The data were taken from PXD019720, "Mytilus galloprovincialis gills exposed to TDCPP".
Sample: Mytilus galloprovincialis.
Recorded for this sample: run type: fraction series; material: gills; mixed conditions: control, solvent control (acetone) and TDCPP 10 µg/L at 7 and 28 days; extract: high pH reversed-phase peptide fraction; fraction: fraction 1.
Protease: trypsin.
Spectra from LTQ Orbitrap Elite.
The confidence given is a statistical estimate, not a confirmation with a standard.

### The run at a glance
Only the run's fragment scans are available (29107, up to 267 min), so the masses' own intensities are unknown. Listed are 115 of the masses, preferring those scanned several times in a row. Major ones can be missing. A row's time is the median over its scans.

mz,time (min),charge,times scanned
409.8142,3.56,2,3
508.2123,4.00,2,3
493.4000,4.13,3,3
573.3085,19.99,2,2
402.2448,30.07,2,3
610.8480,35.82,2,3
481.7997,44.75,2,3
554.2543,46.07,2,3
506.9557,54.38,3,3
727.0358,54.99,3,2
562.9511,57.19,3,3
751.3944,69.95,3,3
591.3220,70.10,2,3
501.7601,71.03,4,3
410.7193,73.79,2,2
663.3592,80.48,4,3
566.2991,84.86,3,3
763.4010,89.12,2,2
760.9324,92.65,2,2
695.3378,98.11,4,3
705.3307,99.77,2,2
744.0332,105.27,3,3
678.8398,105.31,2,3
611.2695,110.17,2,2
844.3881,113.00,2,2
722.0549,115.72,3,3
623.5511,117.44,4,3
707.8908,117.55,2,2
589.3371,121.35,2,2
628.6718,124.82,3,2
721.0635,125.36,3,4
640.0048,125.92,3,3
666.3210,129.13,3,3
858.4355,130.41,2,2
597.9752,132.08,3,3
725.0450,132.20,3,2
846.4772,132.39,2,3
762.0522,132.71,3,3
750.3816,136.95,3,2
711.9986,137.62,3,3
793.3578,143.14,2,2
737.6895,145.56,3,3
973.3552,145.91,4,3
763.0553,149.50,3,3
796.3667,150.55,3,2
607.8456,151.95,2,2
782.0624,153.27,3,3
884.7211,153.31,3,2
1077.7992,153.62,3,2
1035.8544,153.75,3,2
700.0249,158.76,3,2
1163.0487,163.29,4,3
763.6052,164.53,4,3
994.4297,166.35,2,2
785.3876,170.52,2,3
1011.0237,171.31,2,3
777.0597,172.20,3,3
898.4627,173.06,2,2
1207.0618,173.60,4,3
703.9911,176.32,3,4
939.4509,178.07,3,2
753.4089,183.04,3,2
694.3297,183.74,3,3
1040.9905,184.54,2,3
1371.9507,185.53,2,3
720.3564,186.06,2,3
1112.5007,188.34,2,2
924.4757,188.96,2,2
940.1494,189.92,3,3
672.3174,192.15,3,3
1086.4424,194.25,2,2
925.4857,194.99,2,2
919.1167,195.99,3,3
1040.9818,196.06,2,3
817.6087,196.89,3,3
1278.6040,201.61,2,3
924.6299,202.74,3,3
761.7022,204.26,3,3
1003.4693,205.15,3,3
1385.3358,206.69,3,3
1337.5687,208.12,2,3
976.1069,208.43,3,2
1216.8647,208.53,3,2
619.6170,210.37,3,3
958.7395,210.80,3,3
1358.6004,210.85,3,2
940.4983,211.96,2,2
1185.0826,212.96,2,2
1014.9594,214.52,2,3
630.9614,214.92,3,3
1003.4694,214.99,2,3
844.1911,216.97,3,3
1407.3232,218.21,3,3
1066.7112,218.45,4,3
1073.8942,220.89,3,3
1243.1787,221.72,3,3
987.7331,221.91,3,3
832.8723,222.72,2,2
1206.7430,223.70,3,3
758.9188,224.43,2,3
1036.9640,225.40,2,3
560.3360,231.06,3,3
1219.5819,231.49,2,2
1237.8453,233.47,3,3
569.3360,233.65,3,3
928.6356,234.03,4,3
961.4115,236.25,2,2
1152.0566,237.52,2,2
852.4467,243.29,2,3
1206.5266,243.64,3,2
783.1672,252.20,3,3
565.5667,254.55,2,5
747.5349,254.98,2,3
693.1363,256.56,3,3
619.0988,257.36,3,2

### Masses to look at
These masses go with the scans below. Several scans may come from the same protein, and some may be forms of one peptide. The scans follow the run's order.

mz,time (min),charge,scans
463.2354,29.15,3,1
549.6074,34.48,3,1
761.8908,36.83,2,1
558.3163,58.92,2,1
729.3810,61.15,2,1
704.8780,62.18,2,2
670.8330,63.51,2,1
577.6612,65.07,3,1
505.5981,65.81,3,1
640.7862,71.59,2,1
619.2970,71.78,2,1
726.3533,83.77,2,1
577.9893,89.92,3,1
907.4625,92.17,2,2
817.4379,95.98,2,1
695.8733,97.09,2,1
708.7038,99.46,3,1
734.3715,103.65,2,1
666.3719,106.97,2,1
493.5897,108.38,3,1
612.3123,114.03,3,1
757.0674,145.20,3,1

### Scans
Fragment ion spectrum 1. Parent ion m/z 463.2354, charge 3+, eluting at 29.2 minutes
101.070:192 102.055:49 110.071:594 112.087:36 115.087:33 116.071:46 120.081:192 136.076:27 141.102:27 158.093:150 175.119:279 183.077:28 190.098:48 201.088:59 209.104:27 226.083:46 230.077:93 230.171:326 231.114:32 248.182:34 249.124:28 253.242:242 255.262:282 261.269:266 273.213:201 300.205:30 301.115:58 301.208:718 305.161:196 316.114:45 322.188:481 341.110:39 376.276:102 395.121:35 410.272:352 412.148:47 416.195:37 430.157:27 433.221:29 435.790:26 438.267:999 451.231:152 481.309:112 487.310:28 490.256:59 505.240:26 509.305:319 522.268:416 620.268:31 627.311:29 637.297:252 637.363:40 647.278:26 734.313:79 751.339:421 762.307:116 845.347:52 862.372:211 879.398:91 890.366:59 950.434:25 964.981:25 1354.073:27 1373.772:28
What it could be:
  [+229.1629]-AHAQNDAEFR - 99%
From: GH29D-like beta-sandwich domain-containing protein (MGAL_10B052895, A0A8B6BV77)
Peak identities: 101.070 [imm. Q] | 102.055 [imm. E] | 110.071 [imm. H] | 112.087 [imm. R-NH3] | 120.081 [imm. F] | 158.093 [y1-NH3] | 175.119 [y1] | 183.077 [int(AE-H2O)] | 201.088 [int(AE)] | 209.104 [int(HA)] | 230.077 [int(ND)] | 230.171 [whole tag] | 273.213 [a1] | 301.115 [int(NDA)] | 301.208 [b1] | 305.161 [y2-NH3] | 316.114 [int(DAE)] | 322.188 [y2] | 410.272 [a2] | 430.157 [int(NDAE)] | 433.221 [y3-H2O] | 438.267 [b2] | 451.231 [y3] | 481.309 [a3] | 505.240 [y4-NH3] | 509.305 [b3] | 522.268 [y4] | 620.268 [y5-NH3] | 637.297 [y5] | 637.363 [b4] | 734.313 [y6-NH3] | 751.339 [y6] | 862.372 [y7-NH3] | 879.398 [y7] | 950.434 [y8]

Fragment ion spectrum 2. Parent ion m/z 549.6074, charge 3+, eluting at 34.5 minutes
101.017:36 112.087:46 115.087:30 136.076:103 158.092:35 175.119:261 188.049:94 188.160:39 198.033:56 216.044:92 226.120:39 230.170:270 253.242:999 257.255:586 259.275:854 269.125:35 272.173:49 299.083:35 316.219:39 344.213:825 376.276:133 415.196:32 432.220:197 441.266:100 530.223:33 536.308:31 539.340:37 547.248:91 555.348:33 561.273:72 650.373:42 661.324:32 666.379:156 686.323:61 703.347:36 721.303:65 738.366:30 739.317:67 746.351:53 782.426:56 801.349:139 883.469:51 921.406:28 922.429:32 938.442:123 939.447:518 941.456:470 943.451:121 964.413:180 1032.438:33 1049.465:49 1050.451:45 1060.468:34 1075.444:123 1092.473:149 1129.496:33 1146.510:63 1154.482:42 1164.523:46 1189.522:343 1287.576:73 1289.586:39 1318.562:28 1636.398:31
What it could be:
  [+229.1629]-GGPPQYDRDQER - 99%
From: non-specific serine/threonine protein kinase (MGAL_10B007594, A0A8B6E3P0)
Peak identities: 112.087 [imm. R-NH3] | 136.076 [imm. Y] | 158.092 [y1-NH3] | 175.119 [y1] | 230.170 [whole tag] | 316.219 [a2] | 344.213 [b2] | 415.196 [y3-NH3] | 432.220 [y3] | 441.266 [b3] | 530.223 [y4-NH3] | 547.248 [y4] | 666.379 [b5] | 686.323 [y5-NH3] | 703.347 [y5] | 801.349 [y6-NH3] | 964.413 [y7-NH3] | 1092.473 [y8-NH3] | 1189.522 [y9-NH3]

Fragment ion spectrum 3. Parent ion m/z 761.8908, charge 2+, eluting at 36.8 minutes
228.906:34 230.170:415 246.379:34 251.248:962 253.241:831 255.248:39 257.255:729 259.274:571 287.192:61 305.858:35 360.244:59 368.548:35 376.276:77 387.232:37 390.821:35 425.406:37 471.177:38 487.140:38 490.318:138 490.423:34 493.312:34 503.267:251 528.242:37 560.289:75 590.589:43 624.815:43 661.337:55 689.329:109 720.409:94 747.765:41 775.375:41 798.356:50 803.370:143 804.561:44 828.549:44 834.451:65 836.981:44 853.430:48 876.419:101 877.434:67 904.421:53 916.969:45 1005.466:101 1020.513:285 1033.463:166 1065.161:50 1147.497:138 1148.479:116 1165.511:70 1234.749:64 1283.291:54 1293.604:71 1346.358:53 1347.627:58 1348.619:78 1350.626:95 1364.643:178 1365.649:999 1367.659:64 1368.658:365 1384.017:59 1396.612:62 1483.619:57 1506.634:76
What it could be:
  [+229.1629]-GTDGENTENK[+229.1629] - 99%
From: Creatine kinase (MGAL_10B074657, A0A8B6CKS3)
Peak identities: 230.170 [whole tag] | 287.192 [b1] | 360.244 [a2] | 376.276 [y1] | 490.318 [y2] | 503.267 [b3] | 560.289 [b4] | 661.337 [a5] | 689.329 [b5] | 720.409 [y4] | 775.375 [a6] | 803.370 [b6] | 834.451 [y5] | 876.419 [a7] | 904.421 [b7] | 1005.466 [a8] | 1020.513 [y7] | 1033.463 [b8] | 1147.497 [b9]

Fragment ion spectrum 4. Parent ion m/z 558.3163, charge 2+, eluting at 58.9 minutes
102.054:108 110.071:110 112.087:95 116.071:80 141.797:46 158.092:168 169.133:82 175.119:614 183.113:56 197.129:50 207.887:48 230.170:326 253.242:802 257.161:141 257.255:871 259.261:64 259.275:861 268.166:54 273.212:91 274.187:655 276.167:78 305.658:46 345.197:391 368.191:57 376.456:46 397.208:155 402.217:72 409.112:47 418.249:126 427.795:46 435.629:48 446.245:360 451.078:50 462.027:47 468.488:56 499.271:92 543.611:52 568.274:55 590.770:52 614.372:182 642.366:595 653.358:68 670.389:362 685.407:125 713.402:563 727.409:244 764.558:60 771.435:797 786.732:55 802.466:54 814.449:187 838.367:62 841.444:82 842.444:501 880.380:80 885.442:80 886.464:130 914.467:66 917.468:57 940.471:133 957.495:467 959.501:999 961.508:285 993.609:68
What it could be:
  [+229.1629]-DTPVAEVR - 99%
From: Tubulin polymerization-promoting protein family member 3 (MGAL_10B006791, A0A8B6GBQ0)
Peak identities: 102.054 [imm. E] | 112.087 [imm. R-NH3] | 158.092 [y1-NH3] | 175.119 [y1] | 230.170 [whole tag] | 257.161 [y2-NH3] | 268.166 [int(PVA)] | 274.187 [y2] | 345.197 [b1] | 397.208 [int(PVAE)] | 418.249 [a2] | 446.245 [b2] | 614.372 [a4] | 642.366 [b4] | 653.358 [y6-NH3] | 670.389 [y6] | 685.407 [a5] | 713.402 [b5] | 771.435 [y7] | 814.449 [a6] | 842.444 [b6]

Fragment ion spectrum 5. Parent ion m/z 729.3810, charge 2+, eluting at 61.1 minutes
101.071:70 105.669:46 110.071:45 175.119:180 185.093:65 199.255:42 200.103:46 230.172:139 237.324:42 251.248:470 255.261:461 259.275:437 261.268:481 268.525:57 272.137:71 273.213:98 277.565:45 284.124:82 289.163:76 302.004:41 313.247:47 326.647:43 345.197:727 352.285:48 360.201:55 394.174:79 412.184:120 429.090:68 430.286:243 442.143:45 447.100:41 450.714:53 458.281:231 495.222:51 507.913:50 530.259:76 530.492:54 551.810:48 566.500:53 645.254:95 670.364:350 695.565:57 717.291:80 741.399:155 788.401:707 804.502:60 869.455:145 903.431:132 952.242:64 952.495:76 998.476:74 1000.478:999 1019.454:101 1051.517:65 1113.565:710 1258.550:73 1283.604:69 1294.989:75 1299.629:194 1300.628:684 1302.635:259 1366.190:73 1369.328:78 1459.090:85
What it could be:
  [+229.1629]-DIPDAQTQANR - 99%
From: GH29D-like beta-sandwich domain-containing protein (MGAL_10B052895, A0A8B6BV77)
Peak identities: 101.071 [imm. Q] | 175.119 [y1] | 200.103 [int(AQ)] | 230.172 [whole tag] | 272.137 [y2-NH3] | 284.124 [int(PDA)] | 289.163 [y2] | 345.197 [b1] | 360.201 [y3] | 412.184 [int(PDAQ)] | 430.286 [a2] | 458.281 [b2] | 670.364 [b4] | 741.399 [b5] | 788.401 [y7] | 869.455 [b6] | 903.431 [y8] | 952.495 [b7-H2O] | 1000.478 [y9] | 1113.565 [y10]

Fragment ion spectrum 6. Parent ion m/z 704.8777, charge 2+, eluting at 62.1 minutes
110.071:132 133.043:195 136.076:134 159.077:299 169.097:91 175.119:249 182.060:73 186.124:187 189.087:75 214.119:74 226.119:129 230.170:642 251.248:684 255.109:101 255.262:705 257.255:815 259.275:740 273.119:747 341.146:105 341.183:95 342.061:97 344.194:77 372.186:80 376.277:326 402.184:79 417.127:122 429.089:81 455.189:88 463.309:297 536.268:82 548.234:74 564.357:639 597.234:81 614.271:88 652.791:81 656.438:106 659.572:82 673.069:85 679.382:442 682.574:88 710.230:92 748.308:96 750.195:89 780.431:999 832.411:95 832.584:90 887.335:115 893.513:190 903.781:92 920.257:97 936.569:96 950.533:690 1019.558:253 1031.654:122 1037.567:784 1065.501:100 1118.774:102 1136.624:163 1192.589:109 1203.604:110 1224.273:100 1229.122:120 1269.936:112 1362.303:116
What it could be:
  TGNVSGLTDTSK[+229.1629] - 99%
From: a variant or close relative of Tubulin polymerization-promoting protein family member 3 (MGAL_10B006791, A0A8B6GBQ0)
Peak identities: 159.077 [b2] | 186.124 [int(NV-CO)] | 189.087 [int(TS)] | 214.119 [int(NV)] | 230.170 [whole tag] | 255.109 [b3-H2O] | 273.119 [b3] | 344.194 [a4] | 372.186 [b4] | 376.277 [y1] | 463.309 [y2] | 564.357 [y3] | 679.382 [y4] | 780.431 [y5] | 893.513 [y6] | 950.533 [y7] | 1019.558 [y8-H2O] | 1037.567 [y8] | 1136.624 [y9]

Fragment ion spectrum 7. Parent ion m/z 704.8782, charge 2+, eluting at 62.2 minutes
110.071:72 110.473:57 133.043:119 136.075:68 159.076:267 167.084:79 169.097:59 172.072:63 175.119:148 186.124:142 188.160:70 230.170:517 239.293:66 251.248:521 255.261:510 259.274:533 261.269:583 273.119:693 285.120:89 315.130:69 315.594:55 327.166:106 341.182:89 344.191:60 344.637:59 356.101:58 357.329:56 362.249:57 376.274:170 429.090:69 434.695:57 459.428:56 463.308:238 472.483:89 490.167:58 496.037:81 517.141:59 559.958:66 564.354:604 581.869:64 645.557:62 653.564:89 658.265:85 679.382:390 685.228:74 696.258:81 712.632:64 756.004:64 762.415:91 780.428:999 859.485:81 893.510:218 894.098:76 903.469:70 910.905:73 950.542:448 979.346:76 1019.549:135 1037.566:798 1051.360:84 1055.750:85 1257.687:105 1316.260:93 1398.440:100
Same precursor as scan 6 and at about the same time. Shared peaks include that scan's y1, y2, y3, y4, y5, y6, y7 and y8.
What it could be:
  TGNVSGLTDTSK[+229.1629] - 99%
From: a variant or close relative of Tubulin polymerization-promoting protein family member 3 (MGAL_10B006791, A0A8B6GBQ0)
Peak identities: 159.076 [b2] | 172.072 [int(GN)] | 230.170 [whole tag] | 273.119 [b3] | 376.274 [y1] | 463.308 [y2] | 564.354 [y3] | 679.382 [y4] | 762.415 [y5-H2O] | 780.428 [y5] | 893.510 [y6] | 950.542 [y7] | 1019.549 [y8-H2O] | 1037.566 [y8]

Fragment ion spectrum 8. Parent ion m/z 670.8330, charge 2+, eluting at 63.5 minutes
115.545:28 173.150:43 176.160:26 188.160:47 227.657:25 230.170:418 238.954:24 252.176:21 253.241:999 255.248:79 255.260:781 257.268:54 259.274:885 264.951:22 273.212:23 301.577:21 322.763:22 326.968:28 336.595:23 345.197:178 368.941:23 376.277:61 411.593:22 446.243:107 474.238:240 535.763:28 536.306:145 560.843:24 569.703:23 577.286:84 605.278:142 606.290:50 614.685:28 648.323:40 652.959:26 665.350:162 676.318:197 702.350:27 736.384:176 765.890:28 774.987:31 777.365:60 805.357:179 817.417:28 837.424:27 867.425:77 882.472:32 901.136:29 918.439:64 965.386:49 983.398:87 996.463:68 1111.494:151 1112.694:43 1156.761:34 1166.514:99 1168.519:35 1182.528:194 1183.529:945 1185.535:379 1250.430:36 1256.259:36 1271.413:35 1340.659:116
What it could be:
  [+229.1629]-DEMAEC[+57.0215]K[+229.1629] - 99%
From: Radial spoke head protein 9 homolog (MGAL_10B012726, A0A8B6GLW0)
Peak identities: 230.170 [whole tag] | 345.197 [b1] | 376.277 [y1] | 446.243 [a2] | 474.238 [b2] | 536.306 [y2] | 577.286 [a3] | 605.278 [b3] | 648.323 [y3-NH3] | 665.350 [y3] | 676.318 [b4] | 736.384 [y4] | 777.365 [a5] | 805.357 [b5] | 867.425 [y5] | 965.386 [b6] | 996.463 [y6] | 1340.659 [p]

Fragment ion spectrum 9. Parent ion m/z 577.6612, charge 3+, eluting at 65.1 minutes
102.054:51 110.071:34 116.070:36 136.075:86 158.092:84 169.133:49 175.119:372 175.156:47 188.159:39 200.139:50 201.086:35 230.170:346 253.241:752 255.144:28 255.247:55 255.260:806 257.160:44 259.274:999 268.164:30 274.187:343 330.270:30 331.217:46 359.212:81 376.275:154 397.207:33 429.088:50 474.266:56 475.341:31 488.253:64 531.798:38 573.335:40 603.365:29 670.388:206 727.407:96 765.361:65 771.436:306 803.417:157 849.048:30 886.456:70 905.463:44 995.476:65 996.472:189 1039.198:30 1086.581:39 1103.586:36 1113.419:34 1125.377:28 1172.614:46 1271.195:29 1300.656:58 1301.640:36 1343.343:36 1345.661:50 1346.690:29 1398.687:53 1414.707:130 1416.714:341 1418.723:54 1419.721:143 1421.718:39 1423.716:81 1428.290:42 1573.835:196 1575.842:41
Against scan 4, the neutral mass is about 615.34 Da heavier. Shared peaks include scan 4's y1, y2, y6 and y7.
What it could be:
  [+229.1629]-EEK[+229.1629]DTPVAEVR - 99%
From: Tubulin polymerization-promoting protein family member 3 (MGAL_10B006791, A0A8B6GBQ0)
Peak identities: 102.054 [imm. E] | 158.092 [y1-NH3] | 175.119 [y1] | 230.170 [whole tag] | 257.160 [y2-NH3] | 268.164 [int(PVA)] | 274.187 [y2] | 331.217 [a1] | 359.212 [b1] | 397.207 [int(PVAE)] | 474.266 [y4] | 488.253 [b2] | 573.335 [y5] | 670.388 [y6] | 771.436 [y7] | 886.456 [y8]

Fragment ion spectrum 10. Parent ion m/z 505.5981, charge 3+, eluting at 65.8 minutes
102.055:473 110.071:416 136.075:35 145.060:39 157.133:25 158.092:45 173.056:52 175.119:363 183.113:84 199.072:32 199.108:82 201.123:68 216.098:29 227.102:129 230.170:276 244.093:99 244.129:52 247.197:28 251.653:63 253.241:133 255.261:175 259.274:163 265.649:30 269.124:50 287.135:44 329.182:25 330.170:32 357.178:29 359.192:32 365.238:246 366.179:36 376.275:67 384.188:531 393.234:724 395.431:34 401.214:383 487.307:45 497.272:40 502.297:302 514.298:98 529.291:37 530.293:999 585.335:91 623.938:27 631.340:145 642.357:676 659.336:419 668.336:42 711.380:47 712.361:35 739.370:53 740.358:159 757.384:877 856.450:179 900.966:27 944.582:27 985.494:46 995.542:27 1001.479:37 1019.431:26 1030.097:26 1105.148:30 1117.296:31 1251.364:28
What it could be:
  [+229.1629]-YHEVN[+0.9840]GALPER - 99%
From: Aubergine (MGAL_10B073040, A0A8B6G8F3)
Peak identities: 102.055 [imm. E] | 110.071 [imm. H] | 136.075 [imm. Y] | 145.060 [int(N[+0.9840]G-CO)] | 158.092 [y1-NH3] | 173.056 [int(N[+0.9840]G)] | 175.119 [y1] | 199.108 [int(PE-CO)] | 227.102 [int(PE)] | 230.170 [whole tag] | 244.093 [int(N[+0.9840]GA)] | 265.649 [b2 2+] | 287.135 [y2-NH3] | 330.170 [b3 2+] | 357.178 [int(N[+0.9840]GAL)] | 365.238 [a1] | 366.179 [int(HEV)] | 384.188 [y3-NH3] | 393.234 [b1] | 401.214 [y3] | 497.272 [y4-NH3] | 502.297 [a2] | 514.298 [y4] | 530.293 [b2] | 585.335 [y5] | 631.340 [a3] | 642.357 [y6] | 659.336 [b3] | 739.370 [y7-H2O] | 740.358 [y7-NH3] | 757.384 [y7] | 856.450 [y8] | 985.494 [y9] | 1001.479 [b7]

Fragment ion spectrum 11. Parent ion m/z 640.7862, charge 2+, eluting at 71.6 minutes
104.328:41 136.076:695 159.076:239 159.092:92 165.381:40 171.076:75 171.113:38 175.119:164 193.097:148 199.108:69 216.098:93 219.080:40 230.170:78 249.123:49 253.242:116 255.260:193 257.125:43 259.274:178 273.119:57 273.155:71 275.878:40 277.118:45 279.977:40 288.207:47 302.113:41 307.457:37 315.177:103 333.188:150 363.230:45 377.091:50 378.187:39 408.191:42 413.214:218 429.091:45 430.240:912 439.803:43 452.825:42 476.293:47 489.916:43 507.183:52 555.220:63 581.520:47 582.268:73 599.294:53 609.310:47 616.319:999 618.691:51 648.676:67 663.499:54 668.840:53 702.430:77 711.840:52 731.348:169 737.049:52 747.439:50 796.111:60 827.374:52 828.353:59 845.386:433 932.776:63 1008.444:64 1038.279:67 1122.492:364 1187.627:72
What it could be:
  SAGGYNDWPTGR - 99%
From: Creatine kinase (MGAL_10B074657, A0A8B6CKS3)
Peak identities: 136.076 [imm. Y] | 159.076 [b2] | 159.092 [imm. W] | 171.113 [int(PT-CO)] | 175.119 [y1] | 199.108 [int(PT)] | 216.098 [b3] | 273.119 [b4] | 302.113 [int(DW)] | 315.177 [y3-H2O] | 333.188 [y3] | 413.214 [y4-NH3] | 430.240 [y4] | 599.294 [y5-NH3] | 616.319 [y5] | 731.348 [y6] | 827.374 [y7-H2O] | 845.386 [y7] | 1008.444 [y8] | 1122.492 [y10]

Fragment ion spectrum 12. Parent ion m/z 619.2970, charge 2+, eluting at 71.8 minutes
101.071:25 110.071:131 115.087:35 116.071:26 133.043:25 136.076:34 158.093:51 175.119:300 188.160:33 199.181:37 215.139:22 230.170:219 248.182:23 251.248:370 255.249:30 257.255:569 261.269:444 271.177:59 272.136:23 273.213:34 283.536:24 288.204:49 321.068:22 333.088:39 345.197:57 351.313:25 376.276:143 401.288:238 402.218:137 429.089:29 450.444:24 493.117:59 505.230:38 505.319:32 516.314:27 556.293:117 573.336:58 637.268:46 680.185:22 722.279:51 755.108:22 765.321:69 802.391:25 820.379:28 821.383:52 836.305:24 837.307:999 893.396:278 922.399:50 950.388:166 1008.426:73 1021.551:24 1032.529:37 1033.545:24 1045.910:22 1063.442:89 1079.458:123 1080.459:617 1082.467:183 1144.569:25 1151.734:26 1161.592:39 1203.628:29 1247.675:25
What it could be:
  [+229.1629]-DC[+57.0215]C[+57.0215]GDLIR - 99%
From: Fucolectin tachylectin-4 pentraxin-1 domain-containing protein (MGAL_10B042419, A0A8B6BGT2)
Peak identities: 133.043 [imm. C(cam)] | 158.093 [y1-NH3] | 175.119 [y1] | 230.170 [whole tag] | 271.177 [y2-NH3] | 288.204 [y2] | 333.088 [int(C[+57.0215]GD)] | 345.197 [b1] | 401.288 [y3] | 493.117 [int(C[+57.0215]C[+57.0215]GD)] | 505.230 [b2] | 516.314 [y4] | 573.336 [y5] | 637.268 [a3] | 722.279 [b4] | 837.307 [b5] | 893.396 [y7] | 922.399 [a6] | 950.388 [b6]

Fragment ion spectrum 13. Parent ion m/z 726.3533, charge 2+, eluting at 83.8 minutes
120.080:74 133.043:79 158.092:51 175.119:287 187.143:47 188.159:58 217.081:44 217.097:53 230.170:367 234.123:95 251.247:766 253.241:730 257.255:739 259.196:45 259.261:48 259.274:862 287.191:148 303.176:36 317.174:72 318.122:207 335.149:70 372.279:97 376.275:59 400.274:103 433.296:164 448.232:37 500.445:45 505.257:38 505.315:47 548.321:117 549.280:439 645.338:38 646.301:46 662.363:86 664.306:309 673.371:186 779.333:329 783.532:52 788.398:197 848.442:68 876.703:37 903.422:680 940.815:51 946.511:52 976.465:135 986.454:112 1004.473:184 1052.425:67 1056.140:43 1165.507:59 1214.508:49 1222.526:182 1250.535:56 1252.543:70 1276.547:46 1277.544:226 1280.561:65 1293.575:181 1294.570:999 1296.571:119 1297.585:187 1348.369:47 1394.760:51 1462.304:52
What it could be:
  [+229.1629]-GLGTDDDTLC[+57.0215]R - 99%
From: Annexin (MGAL_10B048093, A0A8B6F861)
Peak identities: 133.043 [imm. C(cam)] | 158.092 [y1-NH3] | 175.119 [y1] | 230.170 [whole tag] | 259.196 [a1] | 287.191 [b1] | 318.122 [y2-NH3] | 335.149 [y2] | 372.279 [a2] | 400.274 [b2] | 448.232 [y3] | 549.280 [y4] | 646.301 [y5-H2O] | 664.306 [y5] | 673.371 [b5] | 779.333 [y6] | 788.398 [b6] | 903.422 [b7] | 986.454 [b8-H2O] | 1004.473 [b8] | 1052.425 [y9] | 1165.507 [y10]

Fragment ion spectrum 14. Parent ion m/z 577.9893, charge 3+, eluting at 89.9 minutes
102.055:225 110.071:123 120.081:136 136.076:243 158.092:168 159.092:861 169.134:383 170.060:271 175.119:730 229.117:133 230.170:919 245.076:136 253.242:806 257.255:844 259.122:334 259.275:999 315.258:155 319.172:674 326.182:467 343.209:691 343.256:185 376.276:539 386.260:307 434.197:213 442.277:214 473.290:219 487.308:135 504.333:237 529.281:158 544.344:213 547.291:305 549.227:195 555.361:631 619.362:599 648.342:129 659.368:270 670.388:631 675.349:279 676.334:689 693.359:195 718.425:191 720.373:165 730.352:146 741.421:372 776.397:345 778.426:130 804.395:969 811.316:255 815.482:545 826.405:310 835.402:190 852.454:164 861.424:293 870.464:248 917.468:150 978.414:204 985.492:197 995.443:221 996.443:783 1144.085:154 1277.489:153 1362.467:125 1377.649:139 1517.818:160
What it could be:
  [+229.1629]-ESTEQLPVDQK[+229.1629] - 99%
From: RIIa domain-containing protein (MGAL_10B092381B, A0A8B6BE54)
Peak identities: 102.055 [imm. E] | 230.170 [whole tag] | 376.276 [y1] | 487.308 [y2-NH3] | 504.333 [y2] | 529.281 [b3-H2O] | 547.291 [b3] | 619.362 [y3] | 648.342 [a4] | 676.334 [b4] | 718.425 [y4] | 776.397 [a5] | 804.395 [b5] | 815.482 [y5] | 917.468 [b6]

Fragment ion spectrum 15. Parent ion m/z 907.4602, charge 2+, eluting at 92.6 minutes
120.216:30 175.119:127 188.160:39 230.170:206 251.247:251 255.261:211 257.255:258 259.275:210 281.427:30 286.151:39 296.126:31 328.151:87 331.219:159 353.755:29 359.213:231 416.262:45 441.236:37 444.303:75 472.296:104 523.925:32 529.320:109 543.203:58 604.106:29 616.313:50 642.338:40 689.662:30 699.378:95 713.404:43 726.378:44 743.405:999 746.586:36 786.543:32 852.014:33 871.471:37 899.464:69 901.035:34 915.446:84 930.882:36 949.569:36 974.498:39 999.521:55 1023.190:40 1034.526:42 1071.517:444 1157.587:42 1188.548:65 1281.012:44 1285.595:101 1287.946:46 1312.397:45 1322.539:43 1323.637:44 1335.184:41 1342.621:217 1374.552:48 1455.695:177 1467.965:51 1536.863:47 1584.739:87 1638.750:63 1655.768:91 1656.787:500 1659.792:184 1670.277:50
What it could be:
  [+229.1629]-ELGPSGEGDPTEIQR - 99%
From: GH29D-like beta-sandwich domain-containing protein (MGAL_10B052895, A0A8B6BV77)
Peak identities: 175.119 [y1] | 230.170 [whole tag] | 286.151 [y2-NH3] | 328.151 [int(PTE)] | 331.219 [a1] | 359.213 [b1] | 416.262 [y3] | 441.236 [int(PTEI)] | 444.303 [a2] | 472.296 [b2] | 529.320 [b3] | 543.203 [int(PSGEGD)] | 713.404 [b5] | 726.378 [y6-NH3] | 743.405 [y6] | 871.471 [a7] | 899.464 [b7] | 915.446 [y8] | 1071.517 [b9] | 1188.548 [y11] | 1285.595 [y12] | 1342.621 [y13] | 1455.695 [y14]

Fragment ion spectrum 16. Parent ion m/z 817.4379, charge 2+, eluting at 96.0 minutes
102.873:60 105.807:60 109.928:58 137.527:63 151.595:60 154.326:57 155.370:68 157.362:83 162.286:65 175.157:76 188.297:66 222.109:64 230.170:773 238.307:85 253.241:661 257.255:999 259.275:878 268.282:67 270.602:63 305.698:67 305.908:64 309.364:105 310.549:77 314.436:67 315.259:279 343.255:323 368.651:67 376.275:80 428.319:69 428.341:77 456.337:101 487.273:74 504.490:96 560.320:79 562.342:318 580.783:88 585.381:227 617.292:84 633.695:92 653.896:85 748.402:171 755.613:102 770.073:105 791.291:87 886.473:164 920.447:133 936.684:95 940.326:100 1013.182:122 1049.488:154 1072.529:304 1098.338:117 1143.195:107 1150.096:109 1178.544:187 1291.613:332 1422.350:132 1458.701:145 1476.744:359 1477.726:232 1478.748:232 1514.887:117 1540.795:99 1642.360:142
What it could be:
  [+229.1629]-IIEEGDADGEK[+229.1629] - 99%
From: a variant or close relative of Neural cell adhesion molecule (MGAL_10B029499, A0A8B6EE91)
Peak identities: 230.170 [whole tag] | 315.259 [a1] | 343.255 [b1] | 376.275 [y1] | 428.341 [a2] | 456.337 [b2] | 562.342 [y3] | 585.381 [b3] | 748.402 [y5] | 886.473 [b6] | 920.447 [y7] | 1049.488 [y8] | 1072.529 [b8] | 1178.544 [y9] | 1291.613 [y10]

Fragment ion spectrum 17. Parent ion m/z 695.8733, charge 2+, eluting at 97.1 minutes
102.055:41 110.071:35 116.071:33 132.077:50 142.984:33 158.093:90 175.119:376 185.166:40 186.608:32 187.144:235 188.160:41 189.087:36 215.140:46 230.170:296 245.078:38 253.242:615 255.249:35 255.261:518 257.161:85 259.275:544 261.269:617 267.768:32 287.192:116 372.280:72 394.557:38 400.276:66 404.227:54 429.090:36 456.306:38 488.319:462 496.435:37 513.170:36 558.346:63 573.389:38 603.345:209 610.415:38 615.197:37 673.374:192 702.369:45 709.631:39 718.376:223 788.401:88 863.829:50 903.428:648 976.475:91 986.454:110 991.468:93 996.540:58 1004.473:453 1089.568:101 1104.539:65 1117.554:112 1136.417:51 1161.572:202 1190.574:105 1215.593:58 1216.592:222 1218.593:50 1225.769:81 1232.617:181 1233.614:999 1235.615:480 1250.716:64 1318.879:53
What it could be:
  [+229.1629]-GLGTDDDTLVR - 99%
From: Annexin (MGAL_10B048093, A0A8B6F861)
Peak identities: 158.093 [y1-NH3] | 175.119 [y1] | 230.170 [whole tag] | 257.161 [y2-NH3] | 287.192 [b1] | 372.280 [a2] | 400.276 [b2] | 488.319 [y4] | 558.346 [b4] | 603.345 [y5] | 673.374 [b5] | 718.376 [y6] | 788.401 [b6] | 903.428 [b7] | 976.475 [a8] | 986.454 [b8-H2O] | 991.468 [y9] | 1004.473 [b8] | 1089.568 [a9] | 1117.554 [b9]

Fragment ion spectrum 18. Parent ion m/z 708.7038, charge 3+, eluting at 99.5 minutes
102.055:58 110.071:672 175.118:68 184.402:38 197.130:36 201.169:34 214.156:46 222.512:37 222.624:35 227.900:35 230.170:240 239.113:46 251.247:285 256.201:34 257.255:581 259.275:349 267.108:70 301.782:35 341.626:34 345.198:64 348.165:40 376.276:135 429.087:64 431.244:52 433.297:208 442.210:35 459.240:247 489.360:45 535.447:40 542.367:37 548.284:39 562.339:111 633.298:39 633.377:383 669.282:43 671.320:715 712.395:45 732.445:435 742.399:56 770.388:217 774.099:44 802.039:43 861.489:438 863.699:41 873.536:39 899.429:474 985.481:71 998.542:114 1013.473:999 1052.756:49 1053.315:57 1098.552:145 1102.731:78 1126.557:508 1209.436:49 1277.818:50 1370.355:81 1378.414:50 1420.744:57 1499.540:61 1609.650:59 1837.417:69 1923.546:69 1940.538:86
What it could be: no reliable match

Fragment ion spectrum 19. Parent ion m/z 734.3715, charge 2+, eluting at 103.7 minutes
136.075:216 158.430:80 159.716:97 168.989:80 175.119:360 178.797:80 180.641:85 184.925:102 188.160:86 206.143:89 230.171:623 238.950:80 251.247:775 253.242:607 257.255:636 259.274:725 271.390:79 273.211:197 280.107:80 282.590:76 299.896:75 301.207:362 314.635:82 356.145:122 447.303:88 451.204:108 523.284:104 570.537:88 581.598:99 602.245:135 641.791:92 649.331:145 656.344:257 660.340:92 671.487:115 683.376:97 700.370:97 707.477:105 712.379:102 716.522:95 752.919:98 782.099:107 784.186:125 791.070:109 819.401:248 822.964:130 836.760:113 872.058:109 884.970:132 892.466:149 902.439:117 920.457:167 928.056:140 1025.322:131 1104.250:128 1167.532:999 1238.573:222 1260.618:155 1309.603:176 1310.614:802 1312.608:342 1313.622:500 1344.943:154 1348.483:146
What it could be:
  [+229.1629]-APEEYTIMER - 95%
From: Isoleucine--tRNA ligase, cytoplasmic (MGAL_10B019699, A0A8B6DZ60)
Peak identities: 136.075 [imm. Y] | 175.119 [y1] | 230.171 [whole tag] | 273.211 [a1] | 301.207 [b1] | 356.145 [int(PEE)] | 649.331 [y5] | 656.344 [b4] | 819.401 [b5] | 902.439 [b6-H2O] | 920.457 [b6] | 1167.532 [y9]

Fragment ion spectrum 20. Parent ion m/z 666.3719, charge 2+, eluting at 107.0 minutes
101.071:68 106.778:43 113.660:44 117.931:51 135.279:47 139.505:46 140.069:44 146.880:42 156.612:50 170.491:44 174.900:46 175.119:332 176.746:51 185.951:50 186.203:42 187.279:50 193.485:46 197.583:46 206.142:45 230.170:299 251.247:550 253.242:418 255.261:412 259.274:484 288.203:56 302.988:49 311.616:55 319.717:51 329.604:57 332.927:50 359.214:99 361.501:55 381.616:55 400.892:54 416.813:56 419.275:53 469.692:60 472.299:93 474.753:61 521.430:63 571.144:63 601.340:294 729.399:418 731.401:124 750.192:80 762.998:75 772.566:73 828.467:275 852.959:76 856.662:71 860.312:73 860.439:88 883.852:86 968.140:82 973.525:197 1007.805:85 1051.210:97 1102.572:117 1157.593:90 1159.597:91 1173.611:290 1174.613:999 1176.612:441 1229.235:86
What it could be:
  [+229.1629]-ELEQVISER - 98%
From: Cilia- and flagella-associated protein 58 central coiled coil domain-containing protein (MGAL_10B051439, A0A8B6DNA9)
Peak identities: 101.071 [imm. Q] | 175.119 [y1] | 230.170 [whole tag] | 359.214 [b1] | 472.299 [b2] | 601.340 [b3] | 729.399 [b4] | 731.401 [y6] | 828.467 [b5] | 860.439 [y7] | 973.525 [y8]

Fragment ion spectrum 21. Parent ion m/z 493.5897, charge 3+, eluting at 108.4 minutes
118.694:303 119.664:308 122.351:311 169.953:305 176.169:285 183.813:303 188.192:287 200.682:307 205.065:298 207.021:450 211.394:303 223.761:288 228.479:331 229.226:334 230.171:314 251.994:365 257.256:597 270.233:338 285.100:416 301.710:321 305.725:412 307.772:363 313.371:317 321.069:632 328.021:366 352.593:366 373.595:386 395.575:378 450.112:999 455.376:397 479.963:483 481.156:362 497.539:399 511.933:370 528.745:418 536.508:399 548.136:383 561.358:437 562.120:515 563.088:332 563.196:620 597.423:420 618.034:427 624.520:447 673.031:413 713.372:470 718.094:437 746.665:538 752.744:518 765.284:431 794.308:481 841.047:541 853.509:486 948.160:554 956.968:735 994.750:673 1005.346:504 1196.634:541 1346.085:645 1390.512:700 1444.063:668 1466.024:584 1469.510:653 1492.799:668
What it could be:
  C[+57.0215]C[+57.0215]EIIELNAK[+229.1629] - 45%
  anything else - 55%
From: Mitochondria-eating protein (MGAL_10B062351, A0A8B6E8G2), if the peptide is right
Peak identities: 230.171 [whole tag] | 321.069 [b2] | 450.112 [b3] | 561.358 [y3] | 563.196 [b4]

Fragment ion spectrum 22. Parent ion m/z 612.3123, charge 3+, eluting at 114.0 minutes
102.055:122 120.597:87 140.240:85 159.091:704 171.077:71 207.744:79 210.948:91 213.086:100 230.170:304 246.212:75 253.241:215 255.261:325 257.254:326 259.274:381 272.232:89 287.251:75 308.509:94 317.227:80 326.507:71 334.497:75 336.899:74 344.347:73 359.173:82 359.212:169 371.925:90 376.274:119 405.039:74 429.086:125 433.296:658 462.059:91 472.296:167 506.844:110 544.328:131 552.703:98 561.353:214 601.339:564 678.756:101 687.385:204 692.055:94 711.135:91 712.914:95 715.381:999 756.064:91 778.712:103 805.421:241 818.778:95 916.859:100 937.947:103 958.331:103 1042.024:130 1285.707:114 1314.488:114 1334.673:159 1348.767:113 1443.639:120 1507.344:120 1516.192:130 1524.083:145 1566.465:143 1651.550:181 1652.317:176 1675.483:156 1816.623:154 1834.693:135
What it could be:
  [+229.1629]-ELENWEDEQGK[+229.1629] - 99%
From: Protein kinase domain-containing protein (MGAL_10B061119, A0A8B6EB92)
Peak identities: 102.055 [imm. E] | 159.091 [imm. W] | 230.170 [whole tag] | 359.212 [b1] | 376.274 [y1] | 433.296 [y2] | 472.296 [b2] | 544.328 [y3-NH3] | 561.353 [y3] | 601.339 [b3] | 687.385 [a4] | 715.381 [b4] | 805.421 [y5]

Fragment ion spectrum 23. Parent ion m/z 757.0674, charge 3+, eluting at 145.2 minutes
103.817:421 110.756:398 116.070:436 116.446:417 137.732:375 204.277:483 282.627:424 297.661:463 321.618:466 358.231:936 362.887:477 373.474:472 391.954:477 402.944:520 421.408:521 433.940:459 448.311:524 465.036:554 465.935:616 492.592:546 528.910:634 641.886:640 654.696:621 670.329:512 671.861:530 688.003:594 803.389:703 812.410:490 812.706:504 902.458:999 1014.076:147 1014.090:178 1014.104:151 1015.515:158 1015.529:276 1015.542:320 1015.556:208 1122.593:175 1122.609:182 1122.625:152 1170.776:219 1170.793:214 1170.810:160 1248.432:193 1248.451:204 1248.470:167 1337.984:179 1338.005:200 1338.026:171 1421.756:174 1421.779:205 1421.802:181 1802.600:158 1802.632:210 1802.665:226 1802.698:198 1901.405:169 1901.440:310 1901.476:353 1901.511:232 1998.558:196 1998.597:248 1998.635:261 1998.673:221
What it could be:
  [+229.1629]-QPGNADTEVLIVEEQEIR - 90%
From: Amine sulfotransferase (MGAL_10B017526, A0A8B6EVB8)
Peak identities: 358.231 [b1] | 803.389 [y6] | 812.410 [b6] | 902.458 [y7] | 1015.542 [y8]

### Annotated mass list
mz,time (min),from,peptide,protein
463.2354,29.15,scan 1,[+229.1629]-AHAQNDAEFR,GH29D-like beta-sandwich domain-containing protein (A0A8B6BV77)
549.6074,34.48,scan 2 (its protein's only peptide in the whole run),[+229.1629]-GGPPQYDRDQER,non-specific serine/threonine protein kinase (A0A8B6E3P0) (rests on one peptide)
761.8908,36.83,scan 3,[+229.1629]-GTDGENTENK[+229.1629],Creatine kinase (A0A8B6CKS3)
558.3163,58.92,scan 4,[+229.1629]-DTPVAEVR,Tubulin polymerization-promoting protein family member 3 (A0A8B6GBQ0)
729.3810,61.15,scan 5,[+229.1629]-DIPDAQTQANR,GH29D-like beta-sandwich domain-containing protein (A0A8B6BV77)
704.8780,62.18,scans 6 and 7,TGNVSGLTDTSK[+229.1629],a variant or close relative of Tubulin polymerization-promoting protein family member 3 (A0A8B6GBQ0)
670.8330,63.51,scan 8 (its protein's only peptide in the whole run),[+229.1629]-DEMAEC[+57.0215]K[+229.1629],Radial spoke head protein 9 homolog (A0A8B6GLW0) (rests on one peptide)
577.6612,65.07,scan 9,[+229.1629]-EEK[+229.1629]DTPVAEVR,Tubulin polymerization-promoting protein family member 3 (A0A8B6GBQ0)
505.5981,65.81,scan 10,[+229.1629]-YHEVN[+0.9840]GALPER,Aubergine (A0A8B6G8F3)
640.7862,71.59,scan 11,SAGGYNDWPTGR,Creatine kinase (A0A8B6CKS3)
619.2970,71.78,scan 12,[+229.1629]-DC[+57.0215]C[+57.0215]GDLIR,Fucolectin tachylectin-4 pentraxin-1 domain-containing protein (A0A8B6BGT2)
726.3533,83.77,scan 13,[+229.1629]-GLGTDDDTLC[+57.0215]R,Annexin (A0A8B6F861)
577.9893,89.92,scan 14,[+229.1629]-ESTEQLPVDQK[+229.1629],RIIa domain-containing protein (A0A8B6BE54)
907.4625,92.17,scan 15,[+229.1629]-ELGPSGEGDPTEIQR,GH29D-like beta-sandwich domain-containing protein (A0A8B6BV77)
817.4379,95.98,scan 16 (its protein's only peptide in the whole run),[+229.1629]-IIEEGDADGEK[+229.1629],a variant or close relative of Neural cell adhesion molecule (A0A8B6EE91) (rests on one peptide)
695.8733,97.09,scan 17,[+229.1629]-GLGTDDDTLVR,Annexin (A0A8B6F861)
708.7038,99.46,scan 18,not assigned,-
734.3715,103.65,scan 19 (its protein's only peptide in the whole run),[+229.1629]-APEEYTIMER,"Isoleucine--tRNA ligase, cytoplasmic (A0A8B6DZ60) (rests on one peptide)"
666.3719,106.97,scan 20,[+229.1629]-ELEQVISER,Cilia- and flagella-associated protein 58 central coiled coil domain-containing protein (A0A8B6DNA9)
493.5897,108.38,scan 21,C[+57.0215]C[+57.0215]EIIELNAK[+229.1629] (only a guess),"Mitochondria-eating protein (A0A8B6E8G2), if the peptide is right"
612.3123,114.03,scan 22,[+229.1629]-ELENWEDEQGK[+229.1629],Protein kinase domain-containing protein (A0A8B6EB92)
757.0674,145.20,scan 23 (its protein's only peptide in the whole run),[+229.1629]-QPGNADTEVLIVEEQEIR,Amine sulfotransferase (A0A8B6EVB8) (rests on one peptide)

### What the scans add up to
- Scans 1, 5 and 15: 3 peptides of GH29D-like beta-sandwich domain-containing protein (MGAL_10B052895, A0A8B6BV77). These scans cover residues 211-221, 403-412 and 517-531 of its 655 residues.
- Scans 3 and 11: 2 peptides of Creatine kinase (MGAL_10B074657, A0A8B6CKS3). These scans cover residues 190-201 and 535-544 of its 593 residues.
- Scans 4, 6, 7 and 9: 3 peptides of Tubulin polymerization-promoting protein family member 3 (MGAL_10B006791, A0A8B6GBQ0) or of its close relatives.
- Scans 13 and 17: 2 peptides of Annexin (MGAL_10B048093, A0A8B6F861). These scans cover residues 684-694 and 1036-1046 of its 1108 residues.